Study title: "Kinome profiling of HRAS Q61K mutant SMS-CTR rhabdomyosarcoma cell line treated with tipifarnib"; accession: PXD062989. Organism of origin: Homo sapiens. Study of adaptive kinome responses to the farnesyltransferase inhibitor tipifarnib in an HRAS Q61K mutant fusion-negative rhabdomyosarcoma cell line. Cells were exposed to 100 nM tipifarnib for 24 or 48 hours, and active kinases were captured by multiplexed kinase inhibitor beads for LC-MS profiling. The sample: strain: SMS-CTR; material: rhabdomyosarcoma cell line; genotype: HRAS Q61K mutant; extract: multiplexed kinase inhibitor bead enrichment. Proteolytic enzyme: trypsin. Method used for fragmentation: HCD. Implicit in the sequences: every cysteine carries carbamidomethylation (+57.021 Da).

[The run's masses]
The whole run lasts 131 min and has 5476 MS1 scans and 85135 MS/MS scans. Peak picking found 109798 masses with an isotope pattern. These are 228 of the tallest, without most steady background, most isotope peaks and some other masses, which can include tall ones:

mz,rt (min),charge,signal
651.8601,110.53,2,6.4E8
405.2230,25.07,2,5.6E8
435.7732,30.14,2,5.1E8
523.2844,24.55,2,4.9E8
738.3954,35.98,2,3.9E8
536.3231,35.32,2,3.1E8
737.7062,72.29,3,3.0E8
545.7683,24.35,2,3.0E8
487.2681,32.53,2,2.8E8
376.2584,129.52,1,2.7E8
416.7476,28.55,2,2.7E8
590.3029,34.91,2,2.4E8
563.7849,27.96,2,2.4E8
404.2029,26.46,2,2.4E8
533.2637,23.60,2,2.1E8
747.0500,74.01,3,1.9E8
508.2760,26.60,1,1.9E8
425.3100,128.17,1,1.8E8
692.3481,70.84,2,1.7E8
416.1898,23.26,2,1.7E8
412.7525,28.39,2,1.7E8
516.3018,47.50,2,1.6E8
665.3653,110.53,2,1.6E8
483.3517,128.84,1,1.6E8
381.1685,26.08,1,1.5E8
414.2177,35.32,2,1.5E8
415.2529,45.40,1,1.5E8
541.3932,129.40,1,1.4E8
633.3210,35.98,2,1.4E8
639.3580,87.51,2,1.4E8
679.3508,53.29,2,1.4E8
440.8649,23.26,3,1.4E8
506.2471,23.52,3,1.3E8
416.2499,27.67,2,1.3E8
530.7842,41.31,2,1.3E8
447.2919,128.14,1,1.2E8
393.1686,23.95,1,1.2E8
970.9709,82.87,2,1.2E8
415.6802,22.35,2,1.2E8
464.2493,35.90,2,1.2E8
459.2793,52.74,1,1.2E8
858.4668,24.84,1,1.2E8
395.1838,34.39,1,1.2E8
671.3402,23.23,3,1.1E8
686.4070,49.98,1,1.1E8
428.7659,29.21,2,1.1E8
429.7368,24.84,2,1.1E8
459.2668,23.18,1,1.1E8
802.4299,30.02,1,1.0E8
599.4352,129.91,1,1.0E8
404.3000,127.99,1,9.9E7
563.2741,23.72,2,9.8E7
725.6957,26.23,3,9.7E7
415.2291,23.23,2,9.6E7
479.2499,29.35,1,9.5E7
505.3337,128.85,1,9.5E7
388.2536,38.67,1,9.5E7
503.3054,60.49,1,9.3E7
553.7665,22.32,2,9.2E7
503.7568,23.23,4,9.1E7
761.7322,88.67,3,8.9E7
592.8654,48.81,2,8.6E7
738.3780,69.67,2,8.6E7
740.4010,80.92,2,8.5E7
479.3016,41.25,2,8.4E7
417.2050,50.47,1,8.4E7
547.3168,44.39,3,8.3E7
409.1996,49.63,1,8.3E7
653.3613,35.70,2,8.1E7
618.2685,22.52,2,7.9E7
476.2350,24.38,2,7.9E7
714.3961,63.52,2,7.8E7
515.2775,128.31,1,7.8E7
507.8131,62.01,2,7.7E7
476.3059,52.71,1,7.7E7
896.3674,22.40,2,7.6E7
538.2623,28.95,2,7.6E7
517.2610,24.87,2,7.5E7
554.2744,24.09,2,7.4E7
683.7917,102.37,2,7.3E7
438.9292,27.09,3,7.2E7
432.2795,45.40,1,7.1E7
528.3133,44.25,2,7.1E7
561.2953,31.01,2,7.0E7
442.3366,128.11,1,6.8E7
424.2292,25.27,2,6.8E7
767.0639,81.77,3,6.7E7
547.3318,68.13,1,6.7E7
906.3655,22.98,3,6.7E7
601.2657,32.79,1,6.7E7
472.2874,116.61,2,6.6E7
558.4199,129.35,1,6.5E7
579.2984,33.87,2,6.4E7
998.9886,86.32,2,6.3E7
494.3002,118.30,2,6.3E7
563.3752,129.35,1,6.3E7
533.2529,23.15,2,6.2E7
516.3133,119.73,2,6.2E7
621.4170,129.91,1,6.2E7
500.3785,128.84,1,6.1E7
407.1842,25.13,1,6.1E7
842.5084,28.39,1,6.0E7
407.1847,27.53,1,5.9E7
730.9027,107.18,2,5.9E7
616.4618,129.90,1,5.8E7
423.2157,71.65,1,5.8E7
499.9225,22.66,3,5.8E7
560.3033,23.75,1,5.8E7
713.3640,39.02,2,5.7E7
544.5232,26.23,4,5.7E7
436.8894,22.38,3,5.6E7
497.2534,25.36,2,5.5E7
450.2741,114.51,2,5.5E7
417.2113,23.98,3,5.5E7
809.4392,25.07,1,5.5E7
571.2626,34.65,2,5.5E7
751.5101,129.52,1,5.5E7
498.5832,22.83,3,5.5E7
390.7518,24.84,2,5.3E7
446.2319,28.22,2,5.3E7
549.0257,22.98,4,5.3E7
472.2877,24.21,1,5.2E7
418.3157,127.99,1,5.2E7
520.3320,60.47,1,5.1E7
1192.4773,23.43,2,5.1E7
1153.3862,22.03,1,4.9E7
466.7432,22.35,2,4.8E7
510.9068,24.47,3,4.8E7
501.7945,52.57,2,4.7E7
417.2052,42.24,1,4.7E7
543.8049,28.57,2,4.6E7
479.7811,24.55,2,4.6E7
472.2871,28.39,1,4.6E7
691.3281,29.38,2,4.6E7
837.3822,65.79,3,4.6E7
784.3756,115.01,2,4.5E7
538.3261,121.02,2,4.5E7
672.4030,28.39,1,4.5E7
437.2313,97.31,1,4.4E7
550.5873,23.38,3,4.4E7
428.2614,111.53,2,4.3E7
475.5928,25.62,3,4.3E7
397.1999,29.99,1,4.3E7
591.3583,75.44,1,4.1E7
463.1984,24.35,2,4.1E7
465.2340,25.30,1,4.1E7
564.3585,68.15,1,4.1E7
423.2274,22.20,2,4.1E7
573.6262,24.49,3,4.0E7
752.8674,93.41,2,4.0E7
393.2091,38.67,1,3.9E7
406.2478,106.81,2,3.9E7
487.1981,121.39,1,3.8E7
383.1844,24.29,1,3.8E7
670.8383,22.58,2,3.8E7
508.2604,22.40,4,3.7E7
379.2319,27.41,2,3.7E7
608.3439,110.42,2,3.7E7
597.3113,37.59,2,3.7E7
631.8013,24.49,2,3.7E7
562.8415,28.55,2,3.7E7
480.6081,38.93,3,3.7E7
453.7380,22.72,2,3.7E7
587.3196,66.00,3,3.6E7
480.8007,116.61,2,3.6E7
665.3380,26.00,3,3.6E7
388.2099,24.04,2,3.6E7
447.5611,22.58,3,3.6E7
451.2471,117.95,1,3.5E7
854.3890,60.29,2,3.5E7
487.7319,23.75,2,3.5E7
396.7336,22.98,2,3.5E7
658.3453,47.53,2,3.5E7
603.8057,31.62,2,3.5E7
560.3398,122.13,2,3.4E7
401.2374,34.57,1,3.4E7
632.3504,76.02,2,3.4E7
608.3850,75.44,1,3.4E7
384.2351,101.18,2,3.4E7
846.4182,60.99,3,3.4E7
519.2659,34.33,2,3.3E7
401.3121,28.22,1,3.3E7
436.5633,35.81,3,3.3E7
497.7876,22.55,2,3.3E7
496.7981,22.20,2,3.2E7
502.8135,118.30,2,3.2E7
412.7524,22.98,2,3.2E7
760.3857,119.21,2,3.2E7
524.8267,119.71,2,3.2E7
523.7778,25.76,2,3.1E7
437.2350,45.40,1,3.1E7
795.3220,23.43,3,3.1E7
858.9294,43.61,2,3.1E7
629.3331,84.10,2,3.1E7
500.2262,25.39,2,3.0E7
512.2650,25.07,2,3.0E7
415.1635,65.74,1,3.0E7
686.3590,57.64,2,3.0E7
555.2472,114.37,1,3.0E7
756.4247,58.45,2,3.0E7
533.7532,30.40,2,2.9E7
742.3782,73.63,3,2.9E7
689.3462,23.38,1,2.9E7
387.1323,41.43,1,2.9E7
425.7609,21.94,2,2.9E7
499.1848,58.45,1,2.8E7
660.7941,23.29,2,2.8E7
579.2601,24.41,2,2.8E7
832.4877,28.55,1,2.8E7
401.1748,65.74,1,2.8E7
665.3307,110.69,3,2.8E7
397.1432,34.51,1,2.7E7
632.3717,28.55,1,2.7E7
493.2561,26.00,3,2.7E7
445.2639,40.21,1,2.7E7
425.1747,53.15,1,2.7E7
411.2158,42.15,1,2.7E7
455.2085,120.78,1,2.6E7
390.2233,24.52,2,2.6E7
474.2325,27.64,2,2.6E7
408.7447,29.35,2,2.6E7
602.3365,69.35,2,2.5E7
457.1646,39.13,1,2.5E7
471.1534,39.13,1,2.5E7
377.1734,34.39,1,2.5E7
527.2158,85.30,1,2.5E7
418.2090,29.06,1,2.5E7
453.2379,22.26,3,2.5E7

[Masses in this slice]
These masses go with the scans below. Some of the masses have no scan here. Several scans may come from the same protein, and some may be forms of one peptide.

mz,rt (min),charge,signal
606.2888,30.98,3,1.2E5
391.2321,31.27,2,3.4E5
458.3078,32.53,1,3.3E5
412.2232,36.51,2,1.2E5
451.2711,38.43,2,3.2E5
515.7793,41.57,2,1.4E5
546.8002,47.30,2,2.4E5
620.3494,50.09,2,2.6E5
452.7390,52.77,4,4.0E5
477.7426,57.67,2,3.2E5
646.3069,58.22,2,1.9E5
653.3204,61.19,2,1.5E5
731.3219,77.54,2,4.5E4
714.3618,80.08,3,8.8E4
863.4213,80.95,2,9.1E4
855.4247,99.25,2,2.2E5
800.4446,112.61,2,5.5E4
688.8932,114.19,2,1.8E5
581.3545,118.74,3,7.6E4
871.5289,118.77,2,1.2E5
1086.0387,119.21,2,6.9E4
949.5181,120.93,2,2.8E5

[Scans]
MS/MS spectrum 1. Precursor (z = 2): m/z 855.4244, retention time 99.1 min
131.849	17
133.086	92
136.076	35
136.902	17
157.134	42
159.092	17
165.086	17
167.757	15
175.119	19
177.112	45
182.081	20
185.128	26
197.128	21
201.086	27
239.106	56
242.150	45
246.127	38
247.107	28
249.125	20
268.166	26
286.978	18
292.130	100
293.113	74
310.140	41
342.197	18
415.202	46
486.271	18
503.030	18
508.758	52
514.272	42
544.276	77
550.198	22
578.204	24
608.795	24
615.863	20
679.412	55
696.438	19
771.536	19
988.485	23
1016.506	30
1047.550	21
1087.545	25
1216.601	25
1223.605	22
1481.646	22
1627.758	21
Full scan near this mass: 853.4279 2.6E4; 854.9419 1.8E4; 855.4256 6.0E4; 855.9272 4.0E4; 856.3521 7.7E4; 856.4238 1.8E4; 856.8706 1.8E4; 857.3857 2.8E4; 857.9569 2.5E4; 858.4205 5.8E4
Suggested sequence: VPSMVSTSLNAEALQY (confidence 0.99)
Ion assignments:
131.849	17	n/a
133.086	92	n/a
136.076	35	immonium Y
136.902	17	n/a
157.134	42	n/a
159.092	17	n/a
165.086	17	n/a
167.757	15	n/a
175.119	19	n/a
177.112	45	n/a
182.081	20	y1
185.128	26	n/a
197.128	21	b2
201.086	27	n/a
239.106	56	n/a
242.150	45	n/a
246.127	38	n/a
247.107	28	n/a
249.125	20	n/a
268.166	26	n/a
286.978	18	n/a
292.130	100	y2-H2O
293.113	74	y2-NH3
310.140	41	y2
342.197	18	n/a
415.202	46	b4
486.271	18	a5
503.030	18	n/a
508.758	52	n/a
514.272	42	b5
544.276	77	n/a
550.198	22	n/a
578.204	24	n/a
608.795	24	n/a
615.863	20	n/a
679.412	55	n/a
696.438	19	n/a
771.536	19	n/a
988.485	23	n/a
1016.506	30	b10
1047.550	21	n/a
1087.545	25	b11
1216.601	25	n/a
1223.605	22	n/a
1481.646	22	n/a
1627.758	21	n/a

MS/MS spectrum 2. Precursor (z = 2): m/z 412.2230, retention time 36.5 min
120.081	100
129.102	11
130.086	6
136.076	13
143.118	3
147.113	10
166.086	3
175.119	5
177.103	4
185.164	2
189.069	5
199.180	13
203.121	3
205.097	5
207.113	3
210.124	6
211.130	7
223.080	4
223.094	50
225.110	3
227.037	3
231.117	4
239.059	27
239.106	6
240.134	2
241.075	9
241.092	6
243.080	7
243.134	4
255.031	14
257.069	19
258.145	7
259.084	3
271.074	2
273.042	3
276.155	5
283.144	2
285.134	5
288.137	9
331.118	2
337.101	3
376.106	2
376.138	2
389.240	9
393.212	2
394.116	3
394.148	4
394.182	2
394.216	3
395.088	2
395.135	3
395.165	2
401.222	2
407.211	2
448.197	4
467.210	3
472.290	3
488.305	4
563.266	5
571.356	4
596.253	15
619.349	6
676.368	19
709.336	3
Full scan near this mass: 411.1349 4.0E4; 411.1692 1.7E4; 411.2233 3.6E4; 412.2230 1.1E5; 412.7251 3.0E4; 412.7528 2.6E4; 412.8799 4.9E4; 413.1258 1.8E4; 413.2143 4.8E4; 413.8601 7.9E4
Suggested sequence: FGMVLEK (confidence 0.99)
Ion assignments:
120.081	100	immonium F
129.102	11	y1-H2O
130.086	6	y1-NH3
136.076	13	n/a
143.118	3	n/a
147.113	10	y1
166.086	3	n/a
175.119	5	n/a
177.103	4	a2
185.164	2	n/a
189.069	5	n/a
199.180	13	n/a
203.121	3	n/a
205.097	5	b2
207.113	3	n/a
210.124	6	n/a
211.130	7	n/a
223.080	4	n/a
223.094	50	n/a
225.110	3	n/a
227.037	3	n/a
231.117	4	n/a
239.059	27	n/a
239.106	6	n/a
240.134	2	n/a
241.075	9	n/a
241.092	6	n/a
243.080	7	n/a
243.134	4	n/a
255.031	14	n/a
257.069	19	n/a
258.145	7	y2-H2O
259.084	3	n/a
271.074	2	n/a
273.042	3	n/a
276.155	5	y2
283.144	2	n/a
285.134	5	n/a
288.137	9	GMV internal
331.118	2	n/a
337.101	3	n/a
376.106	2	n/a
376.138	2	n/a
389.240	9	y3
393.212	2	n/a
394.116	3	n/a
394.148	4	n/a
394.182	2	n/a
394.216	3	n/a
395.088	2	n/a
395.135	3	n/a
395.165	2	n/a
401.222	2	GMVL internal
407.211	2	n/a
448.197	4	n/a
467.210	3	n/a
472.290	3	n/a
488.305	4	y4
563.266	5	n/a
571.356	4	n/a
596.253	15	n/a
619.349	6	y5
676.368	19	y6
709.336	3	n/a

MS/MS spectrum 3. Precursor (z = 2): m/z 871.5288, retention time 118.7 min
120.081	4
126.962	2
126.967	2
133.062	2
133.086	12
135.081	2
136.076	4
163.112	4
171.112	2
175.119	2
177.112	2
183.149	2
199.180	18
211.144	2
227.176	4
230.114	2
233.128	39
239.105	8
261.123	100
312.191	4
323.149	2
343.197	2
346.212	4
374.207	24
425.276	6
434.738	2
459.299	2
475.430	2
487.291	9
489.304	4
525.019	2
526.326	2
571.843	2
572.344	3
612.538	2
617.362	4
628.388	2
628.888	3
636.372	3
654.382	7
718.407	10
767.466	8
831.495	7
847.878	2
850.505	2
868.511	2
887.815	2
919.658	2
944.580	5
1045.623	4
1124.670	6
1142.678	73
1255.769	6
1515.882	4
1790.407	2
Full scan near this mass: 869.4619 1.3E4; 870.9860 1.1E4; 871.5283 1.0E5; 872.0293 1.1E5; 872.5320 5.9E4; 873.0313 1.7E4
Suggested sequence: IIPYIPTLITQLTQK (confidence 0.99)
Ion assignments:
120.081	4	n/a
126.962	2	n/a
126.967	2	n/a
133.062	2	n/a
133.086	12	n/a
135.081	2	n/a
136.076	4	immonium Y
163.112	4	n/a
171.112	2	n/a
175.119	2	n/a
177.112	2	n/a
183.149	2	n/a
199.180	18	a2
211.144	2	n/a
227.176	4	b2
230.114	2	n/a
233.128	39	n/a
239.105	8	n/a
261.123	100	n/a
312.191	4	IPT internal
323.149	2	n/a
343.197	2	ITQ internal
346.212	4	n/a
374.207	24	IPY internal
425.276	6	IPTL internal
434.738	2	n/a
459.299	2	a4
475.430	2	n/a
487.291	9	b4
489.304	4	y4
525.019	2	n/a
526.326	2	PTLIT internal
571.843	2	y10 2+
572.344	3	n/a
612.538	2	n/a
617.362	4	y5
628.388	2	y11 2+
628.888	3	y11 2+ iso1
636.372	3	n/a
654.382	7	PTLITQ internal
718.407	10	y6
767.466	8	n/a
831.495	7	y7
847.878	2	n/a
850.505	2	n/a
868.511	2	n/a
887.815	2	n/a
919.658	2	n/a
944.580	5	y8
1045.623	4	y9
1124.670	6	y10-H2O
1142.678	73	y10
1255.769	6	y11
1515.882	4	y13
1790.407	2	n/a

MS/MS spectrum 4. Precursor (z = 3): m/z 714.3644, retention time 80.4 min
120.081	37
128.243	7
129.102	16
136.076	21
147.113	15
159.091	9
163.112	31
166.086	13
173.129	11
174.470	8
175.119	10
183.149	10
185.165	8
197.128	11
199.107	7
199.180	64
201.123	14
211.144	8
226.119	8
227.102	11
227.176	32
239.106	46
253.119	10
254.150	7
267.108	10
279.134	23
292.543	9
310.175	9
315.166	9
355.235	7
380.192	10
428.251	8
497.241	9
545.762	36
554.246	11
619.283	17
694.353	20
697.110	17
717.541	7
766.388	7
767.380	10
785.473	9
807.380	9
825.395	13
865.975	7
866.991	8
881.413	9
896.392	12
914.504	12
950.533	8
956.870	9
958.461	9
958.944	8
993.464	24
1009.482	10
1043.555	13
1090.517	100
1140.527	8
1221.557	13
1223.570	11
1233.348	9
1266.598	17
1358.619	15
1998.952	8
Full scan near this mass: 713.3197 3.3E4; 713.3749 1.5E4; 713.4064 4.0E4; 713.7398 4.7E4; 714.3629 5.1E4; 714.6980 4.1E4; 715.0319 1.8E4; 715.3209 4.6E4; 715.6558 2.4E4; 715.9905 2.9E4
Suggested sequence: LLNSIIEHMPPESVDQYR (confidence 0.90)
Ion assignments:
120.081	37	n/a
128.243	7	n/a
129.102	16	n/a
136.076	21	immonium Y
147.113	15	n/a
159.091	9	n/a
163.112	31	n/a
166.086	13	n/a
173.129	11	n/a
174.470	8	n/a
175.119	10	y1
183.149	10	n/a
185.165	8	n/a
197.128	11	n/a
199.107	7	n/a
199.180	64	a2
201.123	14	n/a
211.144	8	n/a
226.119	8	n/a
227.102	11	n/a
227.176	32	b2
239.106	46	n/a
253.119	10	n/a
254.150	7	n/a
267.108	10	n/a
279.134	23	n/a
292.543	9	n/a
310.175	9	n/a
315.166	9	LNS internal
355.235	7	n/a
380.192	10	IEH internal
428.251	8	b4
497.241	9	y8 2+
545.762	36	y9 2+
554.246	11	n/a
619.283	17	n/a
694.353	20	n/a
697.110	17	n/a
717.541	7	n/a
766.388	7	n/a
767.380	10	n/a
785.473	9	n/a
807.380	9	n/a
825.395	13	n/a
865.975	7	n/a
866.991	8	n/a
881.413	9	n/a
896.392	12	n/a
914.504	12	n/a
950.533	8	n/a
956.870	9	n/a
958.461	9	n/a
958.944	8	n/a
993.464	24	y8
1009.482	10	n/a
1043.555	13	n/a
1090.517	100	y9
1140.527	8	n/a
1221.557	13	y10
1223.570	11	n/a
1233.348	9	n/a
1266.598	17	n/a
1358.619	15	y11
1998.952	8	n/a

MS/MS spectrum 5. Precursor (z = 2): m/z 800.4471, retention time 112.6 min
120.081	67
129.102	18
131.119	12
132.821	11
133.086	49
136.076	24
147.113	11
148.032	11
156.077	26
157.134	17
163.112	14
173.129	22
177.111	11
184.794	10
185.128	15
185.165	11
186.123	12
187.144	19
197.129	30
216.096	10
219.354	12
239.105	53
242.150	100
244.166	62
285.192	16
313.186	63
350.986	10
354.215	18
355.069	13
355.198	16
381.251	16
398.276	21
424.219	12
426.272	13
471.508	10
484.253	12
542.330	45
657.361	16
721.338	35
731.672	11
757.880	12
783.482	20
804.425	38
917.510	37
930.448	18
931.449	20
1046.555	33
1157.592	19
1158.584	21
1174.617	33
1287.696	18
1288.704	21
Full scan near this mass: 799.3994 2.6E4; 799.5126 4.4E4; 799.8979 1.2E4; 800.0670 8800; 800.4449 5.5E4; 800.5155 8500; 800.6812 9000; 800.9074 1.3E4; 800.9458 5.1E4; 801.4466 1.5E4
Suggested sequence: GALALQEIFDGIQPK (confidence 0.90)
Ion assignments:
120.081	67	immonium F
129.102	18	y1-H2O
131.119	12	n/a
132.821	11	n/a
133.086	49	n/a
136.076	24	n/a
147.113	11	y1
148.032	11	n/a
156.077	26	n/a
157.134	17	AL-CO internal
163.112	14	n/a
173.129	22	n/a
177.111	11	n/a
184.794	10	n/a
185.128	15	AL internal
185.165	11	n/a
186.123	12	n/a
187.144	19	n/a
197.129	30	n/a
216.096	10	n/a
219.354	12	n/a
239.105	53	n/a
242.150	100	b3
244.166	62	y2
285.192	16	a4
313.186	63	b4
350.986	10	n/a
354.215	18	y3-H2O
355.069	13	n/a
355.198	16	y3-NH3
381.251	16	n/a
398.276	21	a5
424.219	12	n/a
426.272	13	b5
471.508	10	n/a
484.253	12	n/a
542.330	45	y5
657.361	16	y6
721.338	35	n/a
731.672	11	n/a
757.880	12	n/a
783.482	20	n/a
804.425	38	y7
917.510	37	y8
930.448	18	n/a
931.449	20	n/a
1046.555	33	y9
1157.592	19	y10-NH3
1158.584	21	n/a
1174.617	33	y10
1287.696	18	y11
1288.704	21	y11 iso1

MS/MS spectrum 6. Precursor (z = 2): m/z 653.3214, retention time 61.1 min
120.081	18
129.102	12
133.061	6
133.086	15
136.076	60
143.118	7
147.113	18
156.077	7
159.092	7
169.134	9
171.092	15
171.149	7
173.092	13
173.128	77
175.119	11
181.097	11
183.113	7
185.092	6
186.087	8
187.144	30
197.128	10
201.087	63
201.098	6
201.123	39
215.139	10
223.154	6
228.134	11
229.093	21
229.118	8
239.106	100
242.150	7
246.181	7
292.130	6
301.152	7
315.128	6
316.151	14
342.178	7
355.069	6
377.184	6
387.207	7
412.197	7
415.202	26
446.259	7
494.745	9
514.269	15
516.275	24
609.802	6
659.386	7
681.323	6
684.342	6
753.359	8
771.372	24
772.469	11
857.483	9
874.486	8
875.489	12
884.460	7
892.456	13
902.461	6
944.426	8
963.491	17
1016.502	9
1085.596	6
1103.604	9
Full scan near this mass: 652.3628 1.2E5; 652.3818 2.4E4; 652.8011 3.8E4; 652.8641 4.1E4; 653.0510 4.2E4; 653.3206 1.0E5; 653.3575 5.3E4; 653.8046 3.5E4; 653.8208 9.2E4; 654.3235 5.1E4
Compared with scan 1, this peptide measures about 404.21 Da lighter. The peaks in common include scan 1's b2, b4, b5 and b10.
Suggested sequence: VPSMVSTSLNAEA (confidence 0.80)
Ion assignments:
120.081	18	n/a
129.102	12	n/a
133.061	6	n/a
133.086	15	n/a
136.076	60	n/a
143.118	7	n/a
147.113	18	n/a
156.077	7	n/a
159.092	7	n/a
169.134	9	a2
171.092	15	n/a
171.149	7	n/a
173.092	13	n/a
173.128	77	n/a
175.119	11	n/a
181.097	11	n/a
183.113	7	n/a
185.092	6	n/a
186.087	8	n/a
187.144	30	n/a
197.128	10	b2
201.087	63	y2-H2O
201.098	6	n/a
201.123	39	n/a
215.139	10	n/a
223.154	6	n/a
228.134	11	n/a
229.093	21	n/a
229.118	8	n/a
239.106	100	n/a
242.150	7	n/a
246.181	7	n/a
292.130	6	n/a
301.152	7	n/a
315.128	6	n/a
316.151	14	n/a
342.178	7	n/a
355.069	6	n/a
377.184	6	n/a
387.207	7	a4
412.197	7	n/a
415.202	26	b4
446.259	7	n/a
494.745	9	n/a
514.269	15	b5
516.275	24	n/a
609.802	6	n/a
659.386	7	n/a
681.323	6	n/a
684.342	6	b7-H2O
753.359	8	n/a
771.372	24	b8-H2O
772.469	11	n/a
857.483	9	n/a
874.486	8	n/a
875.489	12	n/a
884.460	7	b9-H2O
892.456	13	n/a
902.461	6	b9
944.426	8	n/a
963.491	17	n/a
1016.502	9	b10
1085.596	6	n/a
1103.604	9	n/a

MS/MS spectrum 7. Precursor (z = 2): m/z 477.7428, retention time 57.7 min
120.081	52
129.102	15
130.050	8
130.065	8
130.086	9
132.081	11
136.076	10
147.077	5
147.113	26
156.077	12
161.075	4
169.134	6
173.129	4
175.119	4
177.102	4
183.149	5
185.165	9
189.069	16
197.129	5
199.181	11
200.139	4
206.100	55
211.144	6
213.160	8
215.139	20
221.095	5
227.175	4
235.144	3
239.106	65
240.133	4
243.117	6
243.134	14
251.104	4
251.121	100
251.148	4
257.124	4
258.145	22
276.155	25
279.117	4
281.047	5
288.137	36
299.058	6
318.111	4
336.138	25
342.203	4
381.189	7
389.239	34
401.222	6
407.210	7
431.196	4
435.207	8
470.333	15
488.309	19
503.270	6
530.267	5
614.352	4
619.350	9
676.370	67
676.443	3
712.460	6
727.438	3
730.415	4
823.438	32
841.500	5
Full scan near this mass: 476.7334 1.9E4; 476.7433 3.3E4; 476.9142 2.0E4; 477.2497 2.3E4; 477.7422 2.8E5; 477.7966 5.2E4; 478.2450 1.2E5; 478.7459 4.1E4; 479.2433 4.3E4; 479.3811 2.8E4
Compared with scan 2, this peptide measures about 131.04 Da heavier. The peaks in common include scan 2's y1, y2, y3, y4, y5 and y6. Moved by the same mass: scan 2's b2 to 336.138 (b3 here).
Suggested sequence: MFGMVLEK (confidence 0.99)
Ion assignments:
120.081	52	immonium F
129.102	15	y1-H2O
130.050	8	n/a
130.065	8	n/a
130.086	9	y1-NH3
132.081	11	n/a
136.076	10	n/a
147.077	5	n/a
147.113	26	y1
156.077	12	n/a
161.075	4	GM-CO internal
169.134	6	n/a
173.129	4	n/a
175.119	4	n/a
177.102	4	n/a
183.149	5	n/a
185.165	9	VL-CO internal
189.069	16	GM internal
197.129	5	n/a
199.181	11	n/a
200.139	4	n/a
206.100	55	n/a
211.144	6	n/a
213.160	8	VL internal
215.139	20	LE-CO internal
221.095	5	n/a
227.175	4	n/a
235.144	3	n/a
239.106	65	n/a
240.133	4	n/a
243.117	6	n/a
243.134	14	LE internal
251.104	4	n/a
251.121	100	a2
251.148	4	n/a
257.124	4	n/a
258.145	22	y2-H2O
276.155	25	y2
279.117	4	b2
281.047	5	n/a
288.137	36	GMV internal
299.058	6	n/a
318.111	4	n/a
336.138	25	b3
342.203	4	VLE internal
381.189	7	n/a
389.239	34	y3
401.222	6	GMVL internal
407.210	7	n/a
431.196	4	n/a
435.207	8	FGMV internal
470.333	15	n/a
488.309	19	y4
503.270	6	n/a
530.267	5	n/a
614.352	4	n/a
619.350	9	y5
676.370	67	y6
676.443	3	n/a
712.460	6	n/a
727.438	3	n/a
730.415	4	n/a
823.438	32	y7
841.500	5	n/a

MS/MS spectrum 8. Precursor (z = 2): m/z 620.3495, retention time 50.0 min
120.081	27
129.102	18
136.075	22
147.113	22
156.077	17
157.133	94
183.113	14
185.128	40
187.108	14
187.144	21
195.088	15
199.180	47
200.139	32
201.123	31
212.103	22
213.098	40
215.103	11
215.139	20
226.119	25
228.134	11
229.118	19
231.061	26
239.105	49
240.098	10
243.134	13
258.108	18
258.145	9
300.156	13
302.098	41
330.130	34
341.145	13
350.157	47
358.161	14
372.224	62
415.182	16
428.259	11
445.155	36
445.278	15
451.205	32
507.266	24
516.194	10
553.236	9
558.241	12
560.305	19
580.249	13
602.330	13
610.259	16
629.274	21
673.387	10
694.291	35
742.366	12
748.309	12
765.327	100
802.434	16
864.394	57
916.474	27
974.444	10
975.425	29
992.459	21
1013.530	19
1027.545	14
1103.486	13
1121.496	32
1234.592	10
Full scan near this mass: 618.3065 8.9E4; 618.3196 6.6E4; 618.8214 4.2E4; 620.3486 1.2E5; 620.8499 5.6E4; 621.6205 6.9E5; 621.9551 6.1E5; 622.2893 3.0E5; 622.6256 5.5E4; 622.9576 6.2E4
Suggested sequence: LLPNEIDGLQK (confidence 0.90)
Ion assignments:
120.081	27	n/a
129.102	18	y1-H2O
136.075	22	n/a
147.113	22	y1
156.077	17	n/a
157.133	94	n/a
183.113	14	n/a
185.128	40	n/a
187.108	14	n/a
187.144	21	n/a
195.088	15	n/a
199.180	47	a2
200.139	32	n/a
201.123	31	n/a
212.103	22	n/a
213.098	40	n/a
215.103	11	n/a
215.139	20	n/a
226.119	25	n/a
228.134	11	n/a
229.118	19	n/a
231.061	26	n/a
239.105	49	n/a
240.098	10	n/a
243.134	13	n/a
258.108	18	n/a
258.145	9	y2-NH3
300.156	13	n/a
302.098	41	n/a
330.130	34	n/a
341.145	13	n/a
350.157	47	n/a
358.161	14	n/a
372.224	62	n/a
415.182	16	n/a
428.259	11	n/a
445.155	36	n/a
445.278	15	y4
451.205	32	n/a
507.266	24	y9 2+
516.194	10	n/a
553.236	9	n/a
558.241	12	n/a
560.305	19	y5
580.249	13	n/a
602.330	13	n/a
610.259	16	n/a
629.274	21	n/a
673.387	10	y6
694.291	35	n/a
742.366	12	n/a
748.309	12	n/a
765.327	100	n/a
802.434	16	y7
864.394	57	n/a
916.474	27	y8
974.444	10	n/a
975.425	29	n/a
992.459	21	n/a
1013.530	19	y9
1027.545	14	n/a
1103.486	13	n/a
1121.496	32	n/a
1234.592	10	n/a

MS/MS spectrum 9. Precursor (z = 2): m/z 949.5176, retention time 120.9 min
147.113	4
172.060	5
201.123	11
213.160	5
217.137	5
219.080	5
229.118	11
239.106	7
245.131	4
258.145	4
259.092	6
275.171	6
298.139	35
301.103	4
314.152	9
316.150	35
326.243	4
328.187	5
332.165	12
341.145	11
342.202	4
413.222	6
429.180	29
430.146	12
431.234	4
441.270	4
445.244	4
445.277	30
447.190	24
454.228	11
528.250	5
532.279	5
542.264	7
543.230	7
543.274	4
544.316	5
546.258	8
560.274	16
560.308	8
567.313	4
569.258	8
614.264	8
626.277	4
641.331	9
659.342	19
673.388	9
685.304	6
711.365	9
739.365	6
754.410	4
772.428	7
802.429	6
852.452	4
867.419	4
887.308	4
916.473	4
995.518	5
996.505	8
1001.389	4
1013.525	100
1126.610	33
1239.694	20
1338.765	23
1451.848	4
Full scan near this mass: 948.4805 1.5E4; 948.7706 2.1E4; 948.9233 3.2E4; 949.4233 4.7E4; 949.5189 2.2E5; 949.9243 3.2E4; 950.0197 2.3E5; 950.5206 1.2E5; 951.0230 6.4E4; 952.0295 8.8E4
Against scan 8, the neutral mass is about 658.34 Da heavier. Shared peaks include scan 8's y1, y4, y5, y6, y7, y8 and y9.
Suggested sequence: DLSMIVLLPNEIDGLQK (confidence 0.99)
Ion assignments:
147.113	4	y1
172.060	5	n/a
201.123	11	a2
213.160	5	IV internal
217.137	5	MI-CO internal
219.080	5	SM internal
229.118	11	b2
239.106	7	n/a
245.131	4	MI internal
258.145	4	y2-NH3
259.092	6	n/a
275.171	6	y2
298.139	35	b3-H2O
301.103	4	n/a
314.152	9	LSM-H2O internal
316.150	35	b3
326.243	4	IVL internal
328.187	5	n/a
332.165	12	LSM internal
341.145	11	PNE internal
342.202	4	n/a
413.222	6	n/a
429.180	29	b4-H2O
430.146	12	n/a
431.234	4	SMIV internal
441.270	4	n/a
445.244	4	n/a
445.277	30	y4
447.190	24	b4
454.228	11	LPNE internal
528.250	5	n/a
532.279	5	a5
542.264	7	b5-H2O
543.230	7	n/a
543.274	4	y5-NH3
544.316	5	n/a
546.258	8	n/a
560.274	16	b5
560.308	8	y5
567.313	4	n/a
569.258	8	PNEID internal
614.264	8	n/a
626.277	4	PNEIDG internal
641.331	9	b6-H2O
659.342	19	b6
673.388	9	y6
685.304	6	n/a
711.365	9	n/a
739.365	6	n/a
754.410	4	b7-H2O
772.428	7	b7
802.429	6	y7
852.452	4	n/a
867.419	4	n/a
887.308	4	n/a
916.473	4	y8
995.518	5	y9-H2O
996.505	8	y9-NH3
1001.389	4	n/a
1013.525	100	y9
1126.610	33	y10
1239.694	20	y11
1338.765	23	y12
1451.848	4	y13

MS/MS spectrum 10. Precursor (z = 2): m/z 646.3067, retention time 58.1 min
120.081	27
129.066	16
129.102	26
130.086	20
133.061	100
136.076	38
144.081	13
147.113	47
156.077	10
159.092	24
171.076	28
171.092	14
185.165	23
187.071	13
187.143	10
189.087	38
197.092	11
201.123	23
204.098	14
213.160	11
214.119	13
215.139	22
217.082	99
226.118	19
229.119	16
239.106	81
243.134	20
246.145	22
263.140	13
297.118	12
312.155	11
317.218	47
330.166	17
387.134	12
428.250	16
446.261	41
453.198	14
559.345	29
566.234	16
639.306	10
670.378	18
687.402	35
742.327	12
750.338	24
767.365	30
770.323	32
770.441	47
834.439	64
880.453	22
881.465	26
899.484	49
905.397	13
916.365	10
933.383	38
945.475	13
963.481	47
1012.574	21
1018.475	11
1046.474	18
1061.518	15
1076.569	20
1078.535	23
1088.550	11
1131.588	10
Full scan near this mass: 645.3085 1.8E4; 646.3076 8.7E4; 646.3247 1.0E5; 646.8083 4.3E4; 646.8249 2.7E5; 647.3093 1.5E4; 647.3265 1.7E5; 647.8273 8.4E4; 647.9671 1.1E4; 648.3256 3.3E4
Suggested sequence: ANDHQGFYLLN (confidence 0.99)
Ion assignments:
120.081	27	immonium F
129.066	16	n/a
129.102	26	n/a
130.086	20	n/a
133.061	100	y1
136.076	38	immonium Y
144.081	13	n/a
147.113	47	n/a
156.077	10	n/a
159.092	24	n/a
171.076	28	n/a
171.092	14	n/a
185.165	23	n/a
187.071	13	n/a
187.143	10	n/a
189.087	38	n/a
197.092	11	n/a
201.123	23	n/a
204.098	14	n/a
213.160	11	n/a
214.119	13	n/a
215.139	22	n/a
217.082	99	n/a
226.118	19	n/a
229.119	16	y2-NH3
239.106	81	n/a
243.134	20	n/a
246.145	22	y2
263.140	13	n/a
297.118	12	n/a
312.155	11	n/a
317.218	47	n/a
330.166	17	n/a
387.134	12	n/a
428.250	16	n/a
446.261	41	n/a
453.198	14	n/a
559.345	29	n/a
566.234	16	b5
639.306	10	n/a
670.378	18	n/a
687.402	35	n/a
742.327	12	a7
750.338	24	n/a
767.365	30	n/a
770.323	32	b7
770.441	47	n/a
834.439	64	n/a
880.453	22	n/a
881.465	26	n/a
899.484	49	n/a
905.397	13	a8
916.365	10	b8-NH3
933.383	38	b8
945.475	13	n/a
963.481	47	n/a
1012.574	21	n/a
1018.475	11	a9
1046.474	18	b9
1061.518	15	n/a
1076.569	20	n/a
1078.535	23	n/a
1088.550	11	n/a
1131.588	10	n/a

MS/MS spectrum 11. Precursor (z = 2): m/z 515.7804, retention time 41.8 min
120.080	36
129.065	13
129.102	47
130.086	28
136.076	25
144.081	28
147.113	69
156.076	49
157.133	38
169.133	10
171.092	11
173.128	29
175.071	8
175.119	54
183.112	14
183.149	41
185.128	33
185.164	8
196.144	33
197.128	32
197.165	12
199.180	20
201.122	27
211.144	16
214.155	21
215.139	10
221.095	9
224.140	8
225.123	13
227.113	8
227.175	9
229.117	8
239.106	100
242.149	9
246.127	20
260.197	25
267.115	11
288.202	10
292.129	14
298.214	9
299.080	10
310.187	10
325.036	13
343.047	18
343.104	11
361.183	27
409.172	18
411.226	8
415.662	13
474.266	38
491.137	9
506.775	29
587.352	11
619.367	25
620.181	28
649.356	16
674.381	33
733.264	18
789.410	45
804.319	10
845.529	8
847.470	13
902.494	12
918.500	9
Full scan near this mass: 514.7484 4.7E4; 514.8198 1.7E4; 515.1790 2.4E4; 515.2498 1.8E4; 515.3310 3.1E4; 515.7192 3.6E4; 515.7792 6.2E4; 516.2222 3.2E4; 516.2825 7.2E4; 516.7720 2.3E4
Suggested sequence: QLDSLLGER (confidence 0.99)
Ion assignments:
120.080	36	n/a
129.065	13	n/a
129.102	47	n/a
130.086	28	n/a
136.076	25	n/a
144.081	28	n/a
147.113	69	n/a
156.076	49	n/a
157.133	38	n/a
169.133	10	n/a
171.092	11	n/a
173.128	29	n/a
175.071	8	n/a
175.119	54	y1
183.112	14	n/a
183.149	41	n/a
185.128	33	n/a
185.164	8	n/a
196.144	33	n/a
197.128	32	n/a
197.165	12	n/a
199.180	20	n/a
201.122	27	n/a
211.144	16	n/a
214.155	21	a2
215.139	10	n/a
221.095	9	n/a
224.140	8	b2-H2O
225.123	13	b2-NH3
227.113	8	n/a
227.175	9	n/a
229.117	8	n/a
239.106	100	n/a
242.149	9	b2
246.127	20	n/a
260.197	25	n/a
267.115	11	n/a
288.202	10	n/a
292.129	14	n/a
298.214	9	n/a
299.080	10	n/a
310.187	10	n/a
325.036	13	n/a
343.047	18	n/a
343.104	11	n/a
361.183	27	y3
409.172	18	n/a
411.226	8	n/a
415.662	13	n/a
474.266	38	y4
491.137	9	n/a
506.775	29	precursor-H2O 2+
587.352	11	y5
619.367	25	n/a
620.181	28	n/a
649.356	16	n/a
674.381	33	y6
733.264	18	n/a
789.410	45	y7
804.319	10	n/a
845.529	8	n/a
847.470	13	n/a
902.494	12	y8
918.500	9	n/a

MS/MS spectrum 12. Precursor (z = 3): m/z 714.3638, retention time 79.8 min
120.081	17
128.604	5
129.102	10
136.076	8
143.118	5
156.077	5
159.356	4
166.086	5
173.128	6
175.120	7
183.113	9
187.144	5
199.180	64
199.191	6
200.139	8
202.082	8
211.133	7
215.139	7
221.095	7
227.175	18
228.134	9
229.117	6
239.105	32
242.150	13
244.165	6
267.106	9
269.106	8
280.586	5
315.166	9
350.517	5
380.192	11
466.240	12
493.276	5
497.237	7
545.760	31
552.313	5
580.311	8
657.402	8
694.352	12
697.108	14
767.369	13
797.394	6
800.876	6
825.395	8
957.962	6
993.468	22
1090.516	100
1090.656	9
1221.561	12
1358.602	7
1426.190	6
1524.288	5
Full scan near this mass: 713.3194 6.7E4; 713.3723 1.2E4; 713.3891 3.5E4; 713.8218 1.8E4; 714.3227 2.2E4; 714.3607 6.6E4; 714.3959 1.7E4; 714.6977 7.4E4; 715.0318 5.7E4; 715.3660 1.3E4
The same precursor as scan 4. The peaks in common include that scan's b2, y1, y8, y8 2+, y9, y9 2+, y10 and y11.
Suggested sequence: LLNSIIEHMPPESVDQYR (confidence 0.99)
Ion assignments:
120.081	17	n/a
128.604	5	n/a
129.102	10	n/a
136.076	8	immonium Y
143.118	5	n/a
156.077	5	n/a
159.356	4	n/a
166.086	5	n/a
173.128	6	n/a
175.120	7	y1
183.113	9	n/a
187.144	5	n/a
199.180	64	a2
199.191	6	n/a
200.139	8	LN-CO internal
202.082	8	NS internal
211.133	7	n/a
215.139	7	n/a
221.095	7	n/a
227.175	18	b2
228.134	9	LN internal
229.117	6	n/a
239.105	32	n/a
242.150	13	n/a
244.165	6	n/a
267.106	9	EH internal
269.106	8	HM internal
280.586	5	n/a
315.166	9	LNS internal
350.517	5	n/a
380.192	11	IEH internal
466.240	12	y3
493.276	5	IIEH internal
497.237	7	y8 2+
545.760	31	y9 2+
552.313	5	n/a
580.311	8	n/a
657.402	8	n/a
694.352	12	n/a
697.108	14	n/a
767.369	13	y6
797.394	6	n/a
800.876	6	y13 2+
825.395	8	n/a
957.962	6	y16 2+
993.468	22	y8
1090.516	100	y9
1090.656	9	n/a
1221.561	12	y10
1358.602	7	y11
1426.190	6	n/a
1524.288	5	n/a

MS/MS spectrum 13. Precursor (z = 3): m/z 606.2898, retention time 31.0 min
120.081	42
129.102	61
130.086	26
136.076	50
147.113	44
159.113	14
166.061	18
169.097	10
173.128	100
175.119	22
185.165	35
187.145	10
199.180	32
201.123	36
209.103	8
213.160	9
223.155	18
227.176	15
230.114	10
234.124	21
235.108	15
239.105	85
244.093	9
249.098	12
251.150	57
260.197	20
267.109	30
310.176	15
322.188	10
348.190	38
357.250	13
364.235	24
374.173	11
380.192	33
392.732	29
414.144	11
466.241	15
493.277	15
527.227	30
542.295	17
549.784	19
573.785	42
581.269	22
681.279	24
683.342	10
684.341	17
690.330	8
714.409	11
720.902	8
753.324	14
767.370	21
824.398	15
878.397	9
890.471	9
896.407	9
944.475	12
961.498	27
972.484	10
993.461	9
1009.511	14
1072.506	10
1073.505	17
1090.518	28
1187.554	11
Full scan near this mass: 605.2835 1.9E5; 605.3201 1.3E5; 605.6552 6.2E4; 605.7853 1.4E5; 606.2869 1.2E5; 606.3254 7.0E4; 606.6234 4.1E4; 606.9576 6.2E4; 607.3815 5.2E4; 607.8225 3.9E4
Against scan 12, this peptide measures about 324.22 Da lighter. Shared peaks include that scan's y1, y3, y6, y8 and y9.
Suggested sequence: SIIEHM[Oxidation]PPESVDQYR (confidence 0.99)
Ion assignments:
120.081	42	n/a
129.102	61	n/a
130.086	26	n/a
136.076	50	immonium Y
147.113	44	n/a
159.113	14	n/a
166.061	18	n/a
169.097	10	n/a
173.128	100	a2
175.119	22	y1
185.165	35	n/a
187.145	10	n/a
199.180	32	n/a
201.123	36	b2
209.103	8	n/a
213.160	9	n/a
223.155	18	n/a
227.176	15	n/a
230.114	10	n/a
234.124	21	n/a
235.108	15	n/a
239.105	85	n/a
244.093	9	n/a
249.098	12	n/a
251.150	57	n/a
260.197	20	n/a
267.109	30	n/a
310.176	15	n/a
322.188	10	n/a
348.190	38	n/a
357.250	13	n/a
364.235	24	n/a
374.173	11	n/a
380.192	33	IEH internal
392.732	29	n/a
414.144	11	EHM[Oxidation] internal
466.241	15	y3
493.277	15	IIEH internal
527.227	30	IEHM[Oxidation] internal
542.295	17	n/a
549.784	19	n/a
573.785	42	n/a
581.269	22	y4
681.279	24	n/a
683.342	10	n/a
684.341	17	n/a
690.330	8	n/a
714.409	11	n/a
720.902	8	n/a
753.324	14	n/a
767.370	21	y6
824.398	15	b7
878.397	9	y7-H2O
890.471	9	n/a
896.407	9	y7
944.475	12	n/a
961.498	27	n/a
972.484	10	n/a
993.461	9	y8
1009.511	14	n/a
1072.506	10	y9-H2O
1073.505	17	n/a
1090.518	28	y9
1187.554	11	n/a

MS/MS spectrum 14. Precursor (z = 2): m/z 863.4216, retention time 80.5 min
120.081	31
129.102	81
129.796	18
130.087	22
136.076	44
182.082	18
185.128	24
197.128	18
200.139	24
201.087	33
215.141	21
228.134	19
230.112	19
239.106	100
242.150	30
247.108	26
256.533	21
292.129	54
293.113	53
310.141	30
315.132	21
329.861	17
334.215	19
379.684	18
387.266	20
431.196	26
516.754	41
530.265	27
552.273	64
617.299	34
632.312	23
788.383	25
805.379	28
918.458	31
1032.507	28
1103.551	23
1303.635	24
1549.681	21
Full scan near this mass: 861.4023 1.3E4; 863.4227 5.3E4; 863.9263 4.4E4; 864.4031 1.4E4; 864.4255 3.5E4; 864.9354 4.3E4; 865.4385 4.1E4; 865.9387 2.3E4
Compared with scan 1, the neutral mass is about 15.99 Da heavier. The peaks in common include scan 1's b2, y1 and y2. Moved by the same mass: scan 1's b4 to 431.196, b5 to 530.265, b10 to 1032.507, b11 to 1103.551.
Suggested sequence: VPSM[Oxidation]VSTSLNAEALQY (confidence 0.99)
Ion assignments:
120.081	31	n/a
129.102	81	n/a
129.796	18	n/a
130.087	22	n/a
136.076	44	immonium Y
182.082	18	y1
185.128	24	n/a
197.128	18	b2
200.139	24	n/a
201.087	33	n/a
215.141	21	n/a
228.134	19	n/a
230.112	19	n/a
239.106	100	n/a
242.150	30	n/a
247.108	26	n/a
256.533	21	n/a
292.129	54	y2-H2O
293.113	53	y2-NH3
310.141	30	y2
315.132	21	NAE internal
329.861	17	n/a
334.215	19	n/a
379.684	18	n/a
387.266	20	n/a
431.196	26	b4
516.754	41	n/a
530.265	27	b5
552.273	64	n/a
617.299	34	b6
632.312	23	n/a
788.383	25	n/a
805.379	28	b8
918.458	31	b9
1032.507	28	b10
1103.551	23	b11
1303.635	24	b13
1549.681	21	n/a

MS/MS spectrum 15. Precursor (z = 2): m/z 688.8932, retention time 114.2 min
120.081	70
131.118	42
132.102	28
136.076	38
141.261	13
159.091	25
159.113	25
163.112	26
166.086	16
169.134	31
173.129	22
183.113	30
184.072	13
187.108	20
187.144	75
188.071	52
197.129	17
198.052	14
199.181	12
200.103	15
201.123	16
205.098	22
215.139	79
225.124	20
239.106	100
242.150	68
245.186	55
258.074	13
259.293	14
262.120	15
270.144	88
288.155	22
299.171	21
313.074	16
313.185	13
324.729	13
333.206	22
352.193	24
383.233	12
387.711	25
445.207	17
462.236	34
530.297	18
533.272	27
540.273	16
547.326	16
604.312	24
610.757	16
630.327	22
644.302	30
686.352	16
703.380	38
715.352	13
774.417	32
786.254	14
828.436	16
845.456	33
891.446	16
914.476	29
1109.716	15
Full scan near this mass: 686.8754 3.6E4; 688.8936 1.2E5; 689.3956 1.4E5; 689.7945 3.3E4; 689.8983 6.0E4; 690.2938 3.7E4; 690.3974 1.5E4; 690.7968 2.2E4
Suggested sequence: LQGYLQAASVTLL (confidence 0.99)
Ion assignments:
120.081	70	n/a
131.118	42	n/a
132.102	28	y1
136.076	38	immonium Y
141.261	13	n/a
159.091	25	n/a
159.113	25	n/a
163.112	26	n/a
166.086	16	n/a
169.134	31	n/a
173.129	22	n/a
183.113	30	n/a
184.072	13	n/a
187.108	20	n/a
187.144	75	n/a
188.071	52	n/a
197.129	17	n/a
198.052	14	n/a
199.181	12	n/a
200.103	15	n/a
201.123	16	n/a
205.098	22	n/a
215.139	79	n/a
225.124	20	b2-NH3
239.106	100	n/a
242.150	68	b2
245.186	55	y2
258.074	13	n/a
259.293	14	n/a
262.120	15	n/a
270.144	88	SVT-H2O internal
288.155	22	SVT internal
299.171	21	b3
313.074	16	n/a
313.185	13	LQA internal
324.729	13	n/a
333.206	22	n/a
352.193	24	n/a
383.233	12	n/a
387.711	25	n/a
445.207	17	b4-NH3
462.236	34	b4
530.297	18	n/a
533.272	27	n/a
540.273	16	n/a
547.326	16	n/a
604.312	24	n/a
610.757	16	n/a
630.327	22	n/a
644.302	30	n/a
686.352	16	b6-NH3
703.380	38	b6
715.352	13	n/a
774.417	32	b7
786.254	14	n/a
828.436	16	b8-NH3
845.456	33	b8
891.446	16	n/a
914.476	29	b9-H2O
1109.716	15	n/a

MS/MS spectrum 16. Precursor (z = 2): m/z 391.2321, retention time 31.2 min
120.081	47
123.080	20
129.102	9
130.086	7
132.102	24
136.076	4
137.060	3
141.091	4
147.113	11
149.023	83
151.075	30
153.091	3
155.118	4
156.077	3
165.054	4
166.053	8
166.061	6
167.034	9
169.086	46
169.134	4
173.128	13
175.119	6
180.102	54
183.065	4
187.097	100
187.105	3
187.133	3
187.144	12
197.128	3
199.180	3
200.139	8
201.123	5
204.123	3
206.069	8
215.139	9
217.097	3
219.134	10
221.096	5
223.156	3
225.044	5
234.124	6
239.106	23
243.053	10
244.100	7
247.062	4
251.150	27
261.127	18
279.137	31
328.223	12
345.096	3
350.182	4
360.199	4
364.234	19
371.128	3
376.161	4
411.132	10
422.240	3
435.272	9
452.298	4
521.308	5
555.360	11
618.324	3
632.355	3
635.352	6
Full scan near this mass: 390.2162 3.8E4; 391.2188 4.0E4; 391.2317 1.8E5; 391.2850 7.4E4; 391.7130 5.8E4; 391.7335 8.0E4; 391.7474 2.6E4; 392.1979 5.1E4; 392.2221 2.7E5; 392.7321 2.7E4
Suggested sequence: IHLAQSL (confidence 0.60)
Ion assignments:
120.081	47	n/a
123.080	20	n/a
129.102	9	n/a
130.086	7	n/a
132.102	24	y1
136.076	4	n/a
137.060	3	n/a
141.091	4	n/a
147.113	11	n/a
149.023	83	n/a
151.075	30	n/a
153.091	3	n/a
155.118	4	n/a
156.077	3	n/a
165.054	4	n/a
166.053	8	n/a
166.061	6	n/a
167.034	9	n/a
169.086	46	n/a
169.134	4	n/a
173.128	13	n/a
175.119	6	n/a
180.102	54	n/a
183.065	4	n/a
187.097	100	n/a
187.105	3	n/a
187.133	3	n/a
187.144	12	n/a
197.128	3	n/a
199.180	3	n/a
200.139	8	n/a
201.123	5	y2-H2O
204.123	3	n/a
206.069	8	n/a
215.139	9	n/a
217.097	3	n/a
219.134	10	y2
221.096	5	n/a
223.156	3	a2
225.044	5	n/a
234.124	6	n/a
239.106	23	n/a
243.053	10	n/a
244.100	7	n/a
247.062	4	n/a
251.150	27	b2
261.127	18	n/a
279.137	31	n/a
328.223	12	n/a
345.096	3	n/a
350.182	4	n/a
360.199	4	n/a
364.234	19	b3
371.128	3	n/a
376.161	4	n/a
411.132	10	n/a
422.240	3	n/a
435.272	9	b4
452.298	4	n/a
521.308	5	n/a
555.360	11	n/a
618.324	3	n/a
632.355	3	b6-H2O
635.352	6	n/a

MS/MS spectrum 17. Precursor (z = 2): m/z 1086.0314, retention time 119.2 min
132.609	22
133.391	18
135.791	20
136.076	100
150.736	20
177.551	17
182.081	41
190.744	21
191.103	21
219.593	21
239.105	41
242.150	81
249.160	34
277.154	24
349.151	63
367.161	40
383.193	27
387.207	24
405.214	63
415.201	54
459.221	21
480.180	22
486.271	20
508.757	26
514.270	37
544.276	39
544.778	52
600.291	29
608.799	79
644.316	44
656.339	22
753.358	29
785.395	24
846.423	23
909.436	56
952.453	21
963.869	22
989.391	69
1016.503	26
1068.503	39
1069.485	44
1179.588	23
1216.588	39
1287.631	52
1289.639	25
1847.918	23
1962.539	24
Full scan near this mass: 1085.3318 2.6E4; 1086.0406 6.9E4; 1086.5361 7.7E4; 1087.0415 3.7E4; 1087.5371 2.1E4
Relative to scan 1, the neutral mass is about 461.21 Da heavier. Recurring here: scan 1's b4, b5, b10 and y1.
Suggested sequence: VPSMVSTSLNAEALQYLQGY (confidence 0.90)
Ion assignments:
132.609	22	n/a
133.391	18	n/a
135.791	20	n/a
136.076	100	immonium Y
150.736	20	n/a
177.551	17	n/a
182.081	41	y1
190.744	21	n/a
191.103	21	n/a
219.593	21	n/a
239.105	41	y2
242.150	81	n/a
249.160	34	n/a
277.154	24	n/a
349.151	63	y3-H2O
367.161	40	y3
383.193	27	n/a
387.207	24	a4
405.214	63	LQY internal
415.201	54	b4
459.221	21	n/a
480.180	22	n/a
486.271	20	a5
508.757	26	n/a
514.270	37	b5
544.276	39	n/a
544.778	52	n/a
600.291	29	n/a
608.799	79	n/a
644.316	44	n/a
656.339	22	n/a
753.358	29	n/a
785.395	24	n/a
846.423	23	n/a
909.436	56	n/a
952.453	21	n/a
963.869	22	n/a
989.391	69	n/a
1016.503	26	b10
1068.503	39	n/a
1069.485	44	n/a
1179.588	23	n/a
1216.588	39	b12
1287.631	52	b13
1289.639	25	n/a
1847.918	23	n/a
1962.539	24	n/a

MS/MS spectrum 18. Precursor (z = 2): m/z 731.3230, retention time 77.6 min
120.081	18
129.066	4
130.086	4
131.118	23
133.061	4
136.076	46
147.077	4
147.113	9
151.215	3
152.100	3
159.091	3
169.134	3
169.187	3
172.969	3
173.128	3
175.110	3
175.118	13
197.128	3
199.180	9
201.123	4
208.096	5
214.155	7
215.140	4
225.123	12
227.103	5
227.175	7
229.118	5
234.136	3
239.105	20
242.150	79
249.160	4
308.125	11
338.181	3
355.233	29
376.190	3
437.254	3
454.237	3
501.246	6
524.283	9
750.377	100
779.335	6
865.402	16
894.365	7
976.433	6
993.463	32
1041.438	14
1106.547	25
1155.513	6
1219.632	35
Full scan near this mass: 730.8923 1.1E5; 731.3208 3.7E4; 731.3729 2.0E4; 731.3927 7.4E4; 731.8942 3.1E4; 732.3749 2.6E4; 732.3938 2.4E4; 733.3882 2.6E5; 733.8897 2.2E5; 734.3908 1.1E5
Suggested sequence: SGYIFDYDYYR (confidence 0.90)
Ion assignments:
120.081	18	immonium F
129.066	4	n/a
130.086	4	n/a
131.118	23	n/a
133.061	4	n/a
136.076	46	immonium Y
147.077	4	n/a
147.113	9	n/a
151.215	3	n/a
152.100	3	n/a
159.091	3	n/a
169.134	3	n/a
169.187	3	n/a
172.969	3	n/a
173.128	3	n/a
175.110	3	n/a
175.118	13	y1
197.128	3	n/a
199.180	9	n/a
201.123	4	n/a
208.096	5	n/a
214.155	7	n/a
215.140	4	n/a
225.123	12	n/a
227.103	5	n/a
227.175	7	n/a
229.118	5	n/a
234.136	3	n/a
239.105	20	n/a
242.150	79	n/a
249.160	4	n/a
308.125	11	b3
338.181	3	y2
355.233	29	n/a
376.190	3	n/a
437.254	3	n/a
454.237	3	n/a
501.246	6	y3
524.283	9	n/a
750.377	100	n/a
779.335	6	y5
865.402	16	n/a
894.365	7	y6
976.433	6	n/a
993.463	32	n/a
1041.438	14	y7
1106.547	25	n/a
1155.513	6	n/a
1219.632	35	n/a

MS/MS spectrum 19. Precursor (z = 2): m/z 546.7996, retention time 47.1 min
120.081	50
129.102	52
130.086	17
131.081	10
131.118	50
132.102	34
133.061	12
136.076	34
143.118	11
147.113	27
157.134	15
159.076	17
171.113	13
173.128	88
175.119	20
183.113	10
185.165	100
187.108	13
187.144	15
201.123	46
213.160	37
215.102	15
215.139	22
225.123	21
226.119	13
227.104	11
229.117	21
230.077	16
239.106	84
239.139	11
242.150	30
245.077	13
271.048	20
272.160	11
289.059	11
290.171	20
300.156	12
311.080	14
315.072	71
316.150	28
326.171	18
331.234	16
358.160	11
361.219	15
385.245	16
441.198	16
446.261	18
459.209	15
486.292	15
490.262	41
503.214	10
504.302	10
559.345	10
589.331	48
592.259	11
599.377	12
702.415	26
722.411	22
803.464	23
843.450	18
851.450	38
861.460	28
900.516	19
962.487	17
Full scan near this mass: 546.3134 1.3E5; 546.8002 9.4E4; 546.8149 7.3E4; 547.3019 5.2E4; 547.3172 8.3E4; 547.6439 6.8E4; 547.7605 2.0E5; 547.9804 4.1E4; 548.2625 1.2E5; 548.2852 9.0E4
Suggested sequence: LQEYLDAIK (confidence 0.99)
Ion assignments:
120.081	50	n/a
129.102	52	y1-H2O
130.086	17	y1-NH3
131.081	10	n/a
131.118	50	n/a
132.102	34	n/a
133.061	12	n/a
136.076	34	immonium Y
143.118	11	n/a
147.113	27	y1
157.134	15	n/a
159.076	17	n/a
171.113	13	n/a
173.128	88	n/a
175.119	20	n/a
183.113	10	n/a
185.165	100	n/a
187.108	13	n/a
187.144	15	n/a
201.123	46	n/a
213.160	37	n/a
215.102	15	n/a
215.139	22	n/a
225.123	21	b2-NH3
226.119	13	n/a
227.104	11	n/a
229.117	21	n/a
230.077	16	n/a
239.106	84	n/a
239.139	11	n/a
242.150	30	b2
245.077	13	n/a
271.048	20	n/a
272.160	11	n/a
289.059	11	n/a
290.171	20	n/a
300.156	12	n/a
311.080	14	n/a
315.072	71	n/a
316.150	28	n/a
326.171	18	n/a
331.234	16	y3
358.160	11	n/a
361.219	15	n/a
385.245	16	n/a
441.198	16	n/a
446.261	18	y4
459.209	15	n/a
486.292	15	n/a
490.262	41	y8 2+
503.214	10	n/a
504.302	10	n/a
559.345	10	y5
589.331	48	n/a
592.259	11	n/a
599.377	12	n/a
702.415	26	n/a
722.411	22	y6
803.464	23	n/a
843.450	18	n/a
851.450	38	y7
861.460	28	n/a
900.516	19	n/a
962.487	17	y8-NH3

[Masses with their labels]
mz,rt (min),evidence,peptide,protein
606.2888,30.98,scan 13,SIIEHM[Oxidation]PPESVDQYR,CSE1L
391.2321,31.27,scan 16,IHLAQSL (uncertain),"CSE1L, if the peptide is right"
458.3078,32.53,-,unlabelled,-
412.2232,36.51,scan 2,FGMVLEK,CSE1L
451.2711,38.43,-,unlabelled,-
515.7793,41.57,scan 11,QLDSLLGER,"KRT76 (or a close relative), a contaminant"
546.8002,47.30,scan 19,LQEYLDAIK,SERPINB3 (or a close relative)
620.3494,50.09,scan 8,LLPNEIDGLQK,SERPINB3 (or a close relative)
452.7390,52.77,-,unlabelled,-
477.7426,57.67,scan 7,MFGMVLEK,CSE1L
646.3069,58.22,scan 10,ANDHQGFYLLN,CSE1L
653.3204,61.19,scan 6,VPSMVSTSLNAEA (uncertain),"CSE1L, if the peptide is right"
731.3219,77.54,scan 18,SGYIFDYDYYR,RALY
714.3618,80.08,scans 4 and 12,LLNSIIEHMPPESVDQYR,CSE1L
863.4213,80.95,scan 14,VPSM[Oxidation]VSTSLNAEALQY,CSE1L
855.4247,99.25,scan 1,VPSMVSTSLNAEALQY,CSE1L
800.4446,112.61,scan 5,GALALQEIFDGIQPK,CSE1L
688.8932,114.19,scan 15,LQGYLQAASVTLL,CSE1L
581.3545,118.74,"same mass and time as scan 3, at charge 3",IIPYIPTLITQLTQK,CSE1L
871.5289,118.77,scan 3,IIPYIPTLITQLTQK,CSE1L
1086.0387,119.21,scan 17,VPSMVSTSLNAEALQYLQGY,CSE1L
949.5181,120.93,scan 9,DLSMIVLLPNEIDGLQK,SERPINB3 (or a close relative)

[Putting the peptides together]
- Scans 1, 2, 3, 4, 5, 7, 10, 12, 13, 14, 15 and 17: 10 peptides of Exportin-2 (CSE1L, P55060). These scans cover residues 587-601, 742-767, 802-824 and 943-971 of its 971 residues. Scans 6 and 16 may belong here too.
- Scans 8, 9 and 19: 3 peptides of Serpin B3 (SERPINB3, P29508). These scans cover residues 116-124 and 240-256 of its 390 residues. Each could also come from a close relative.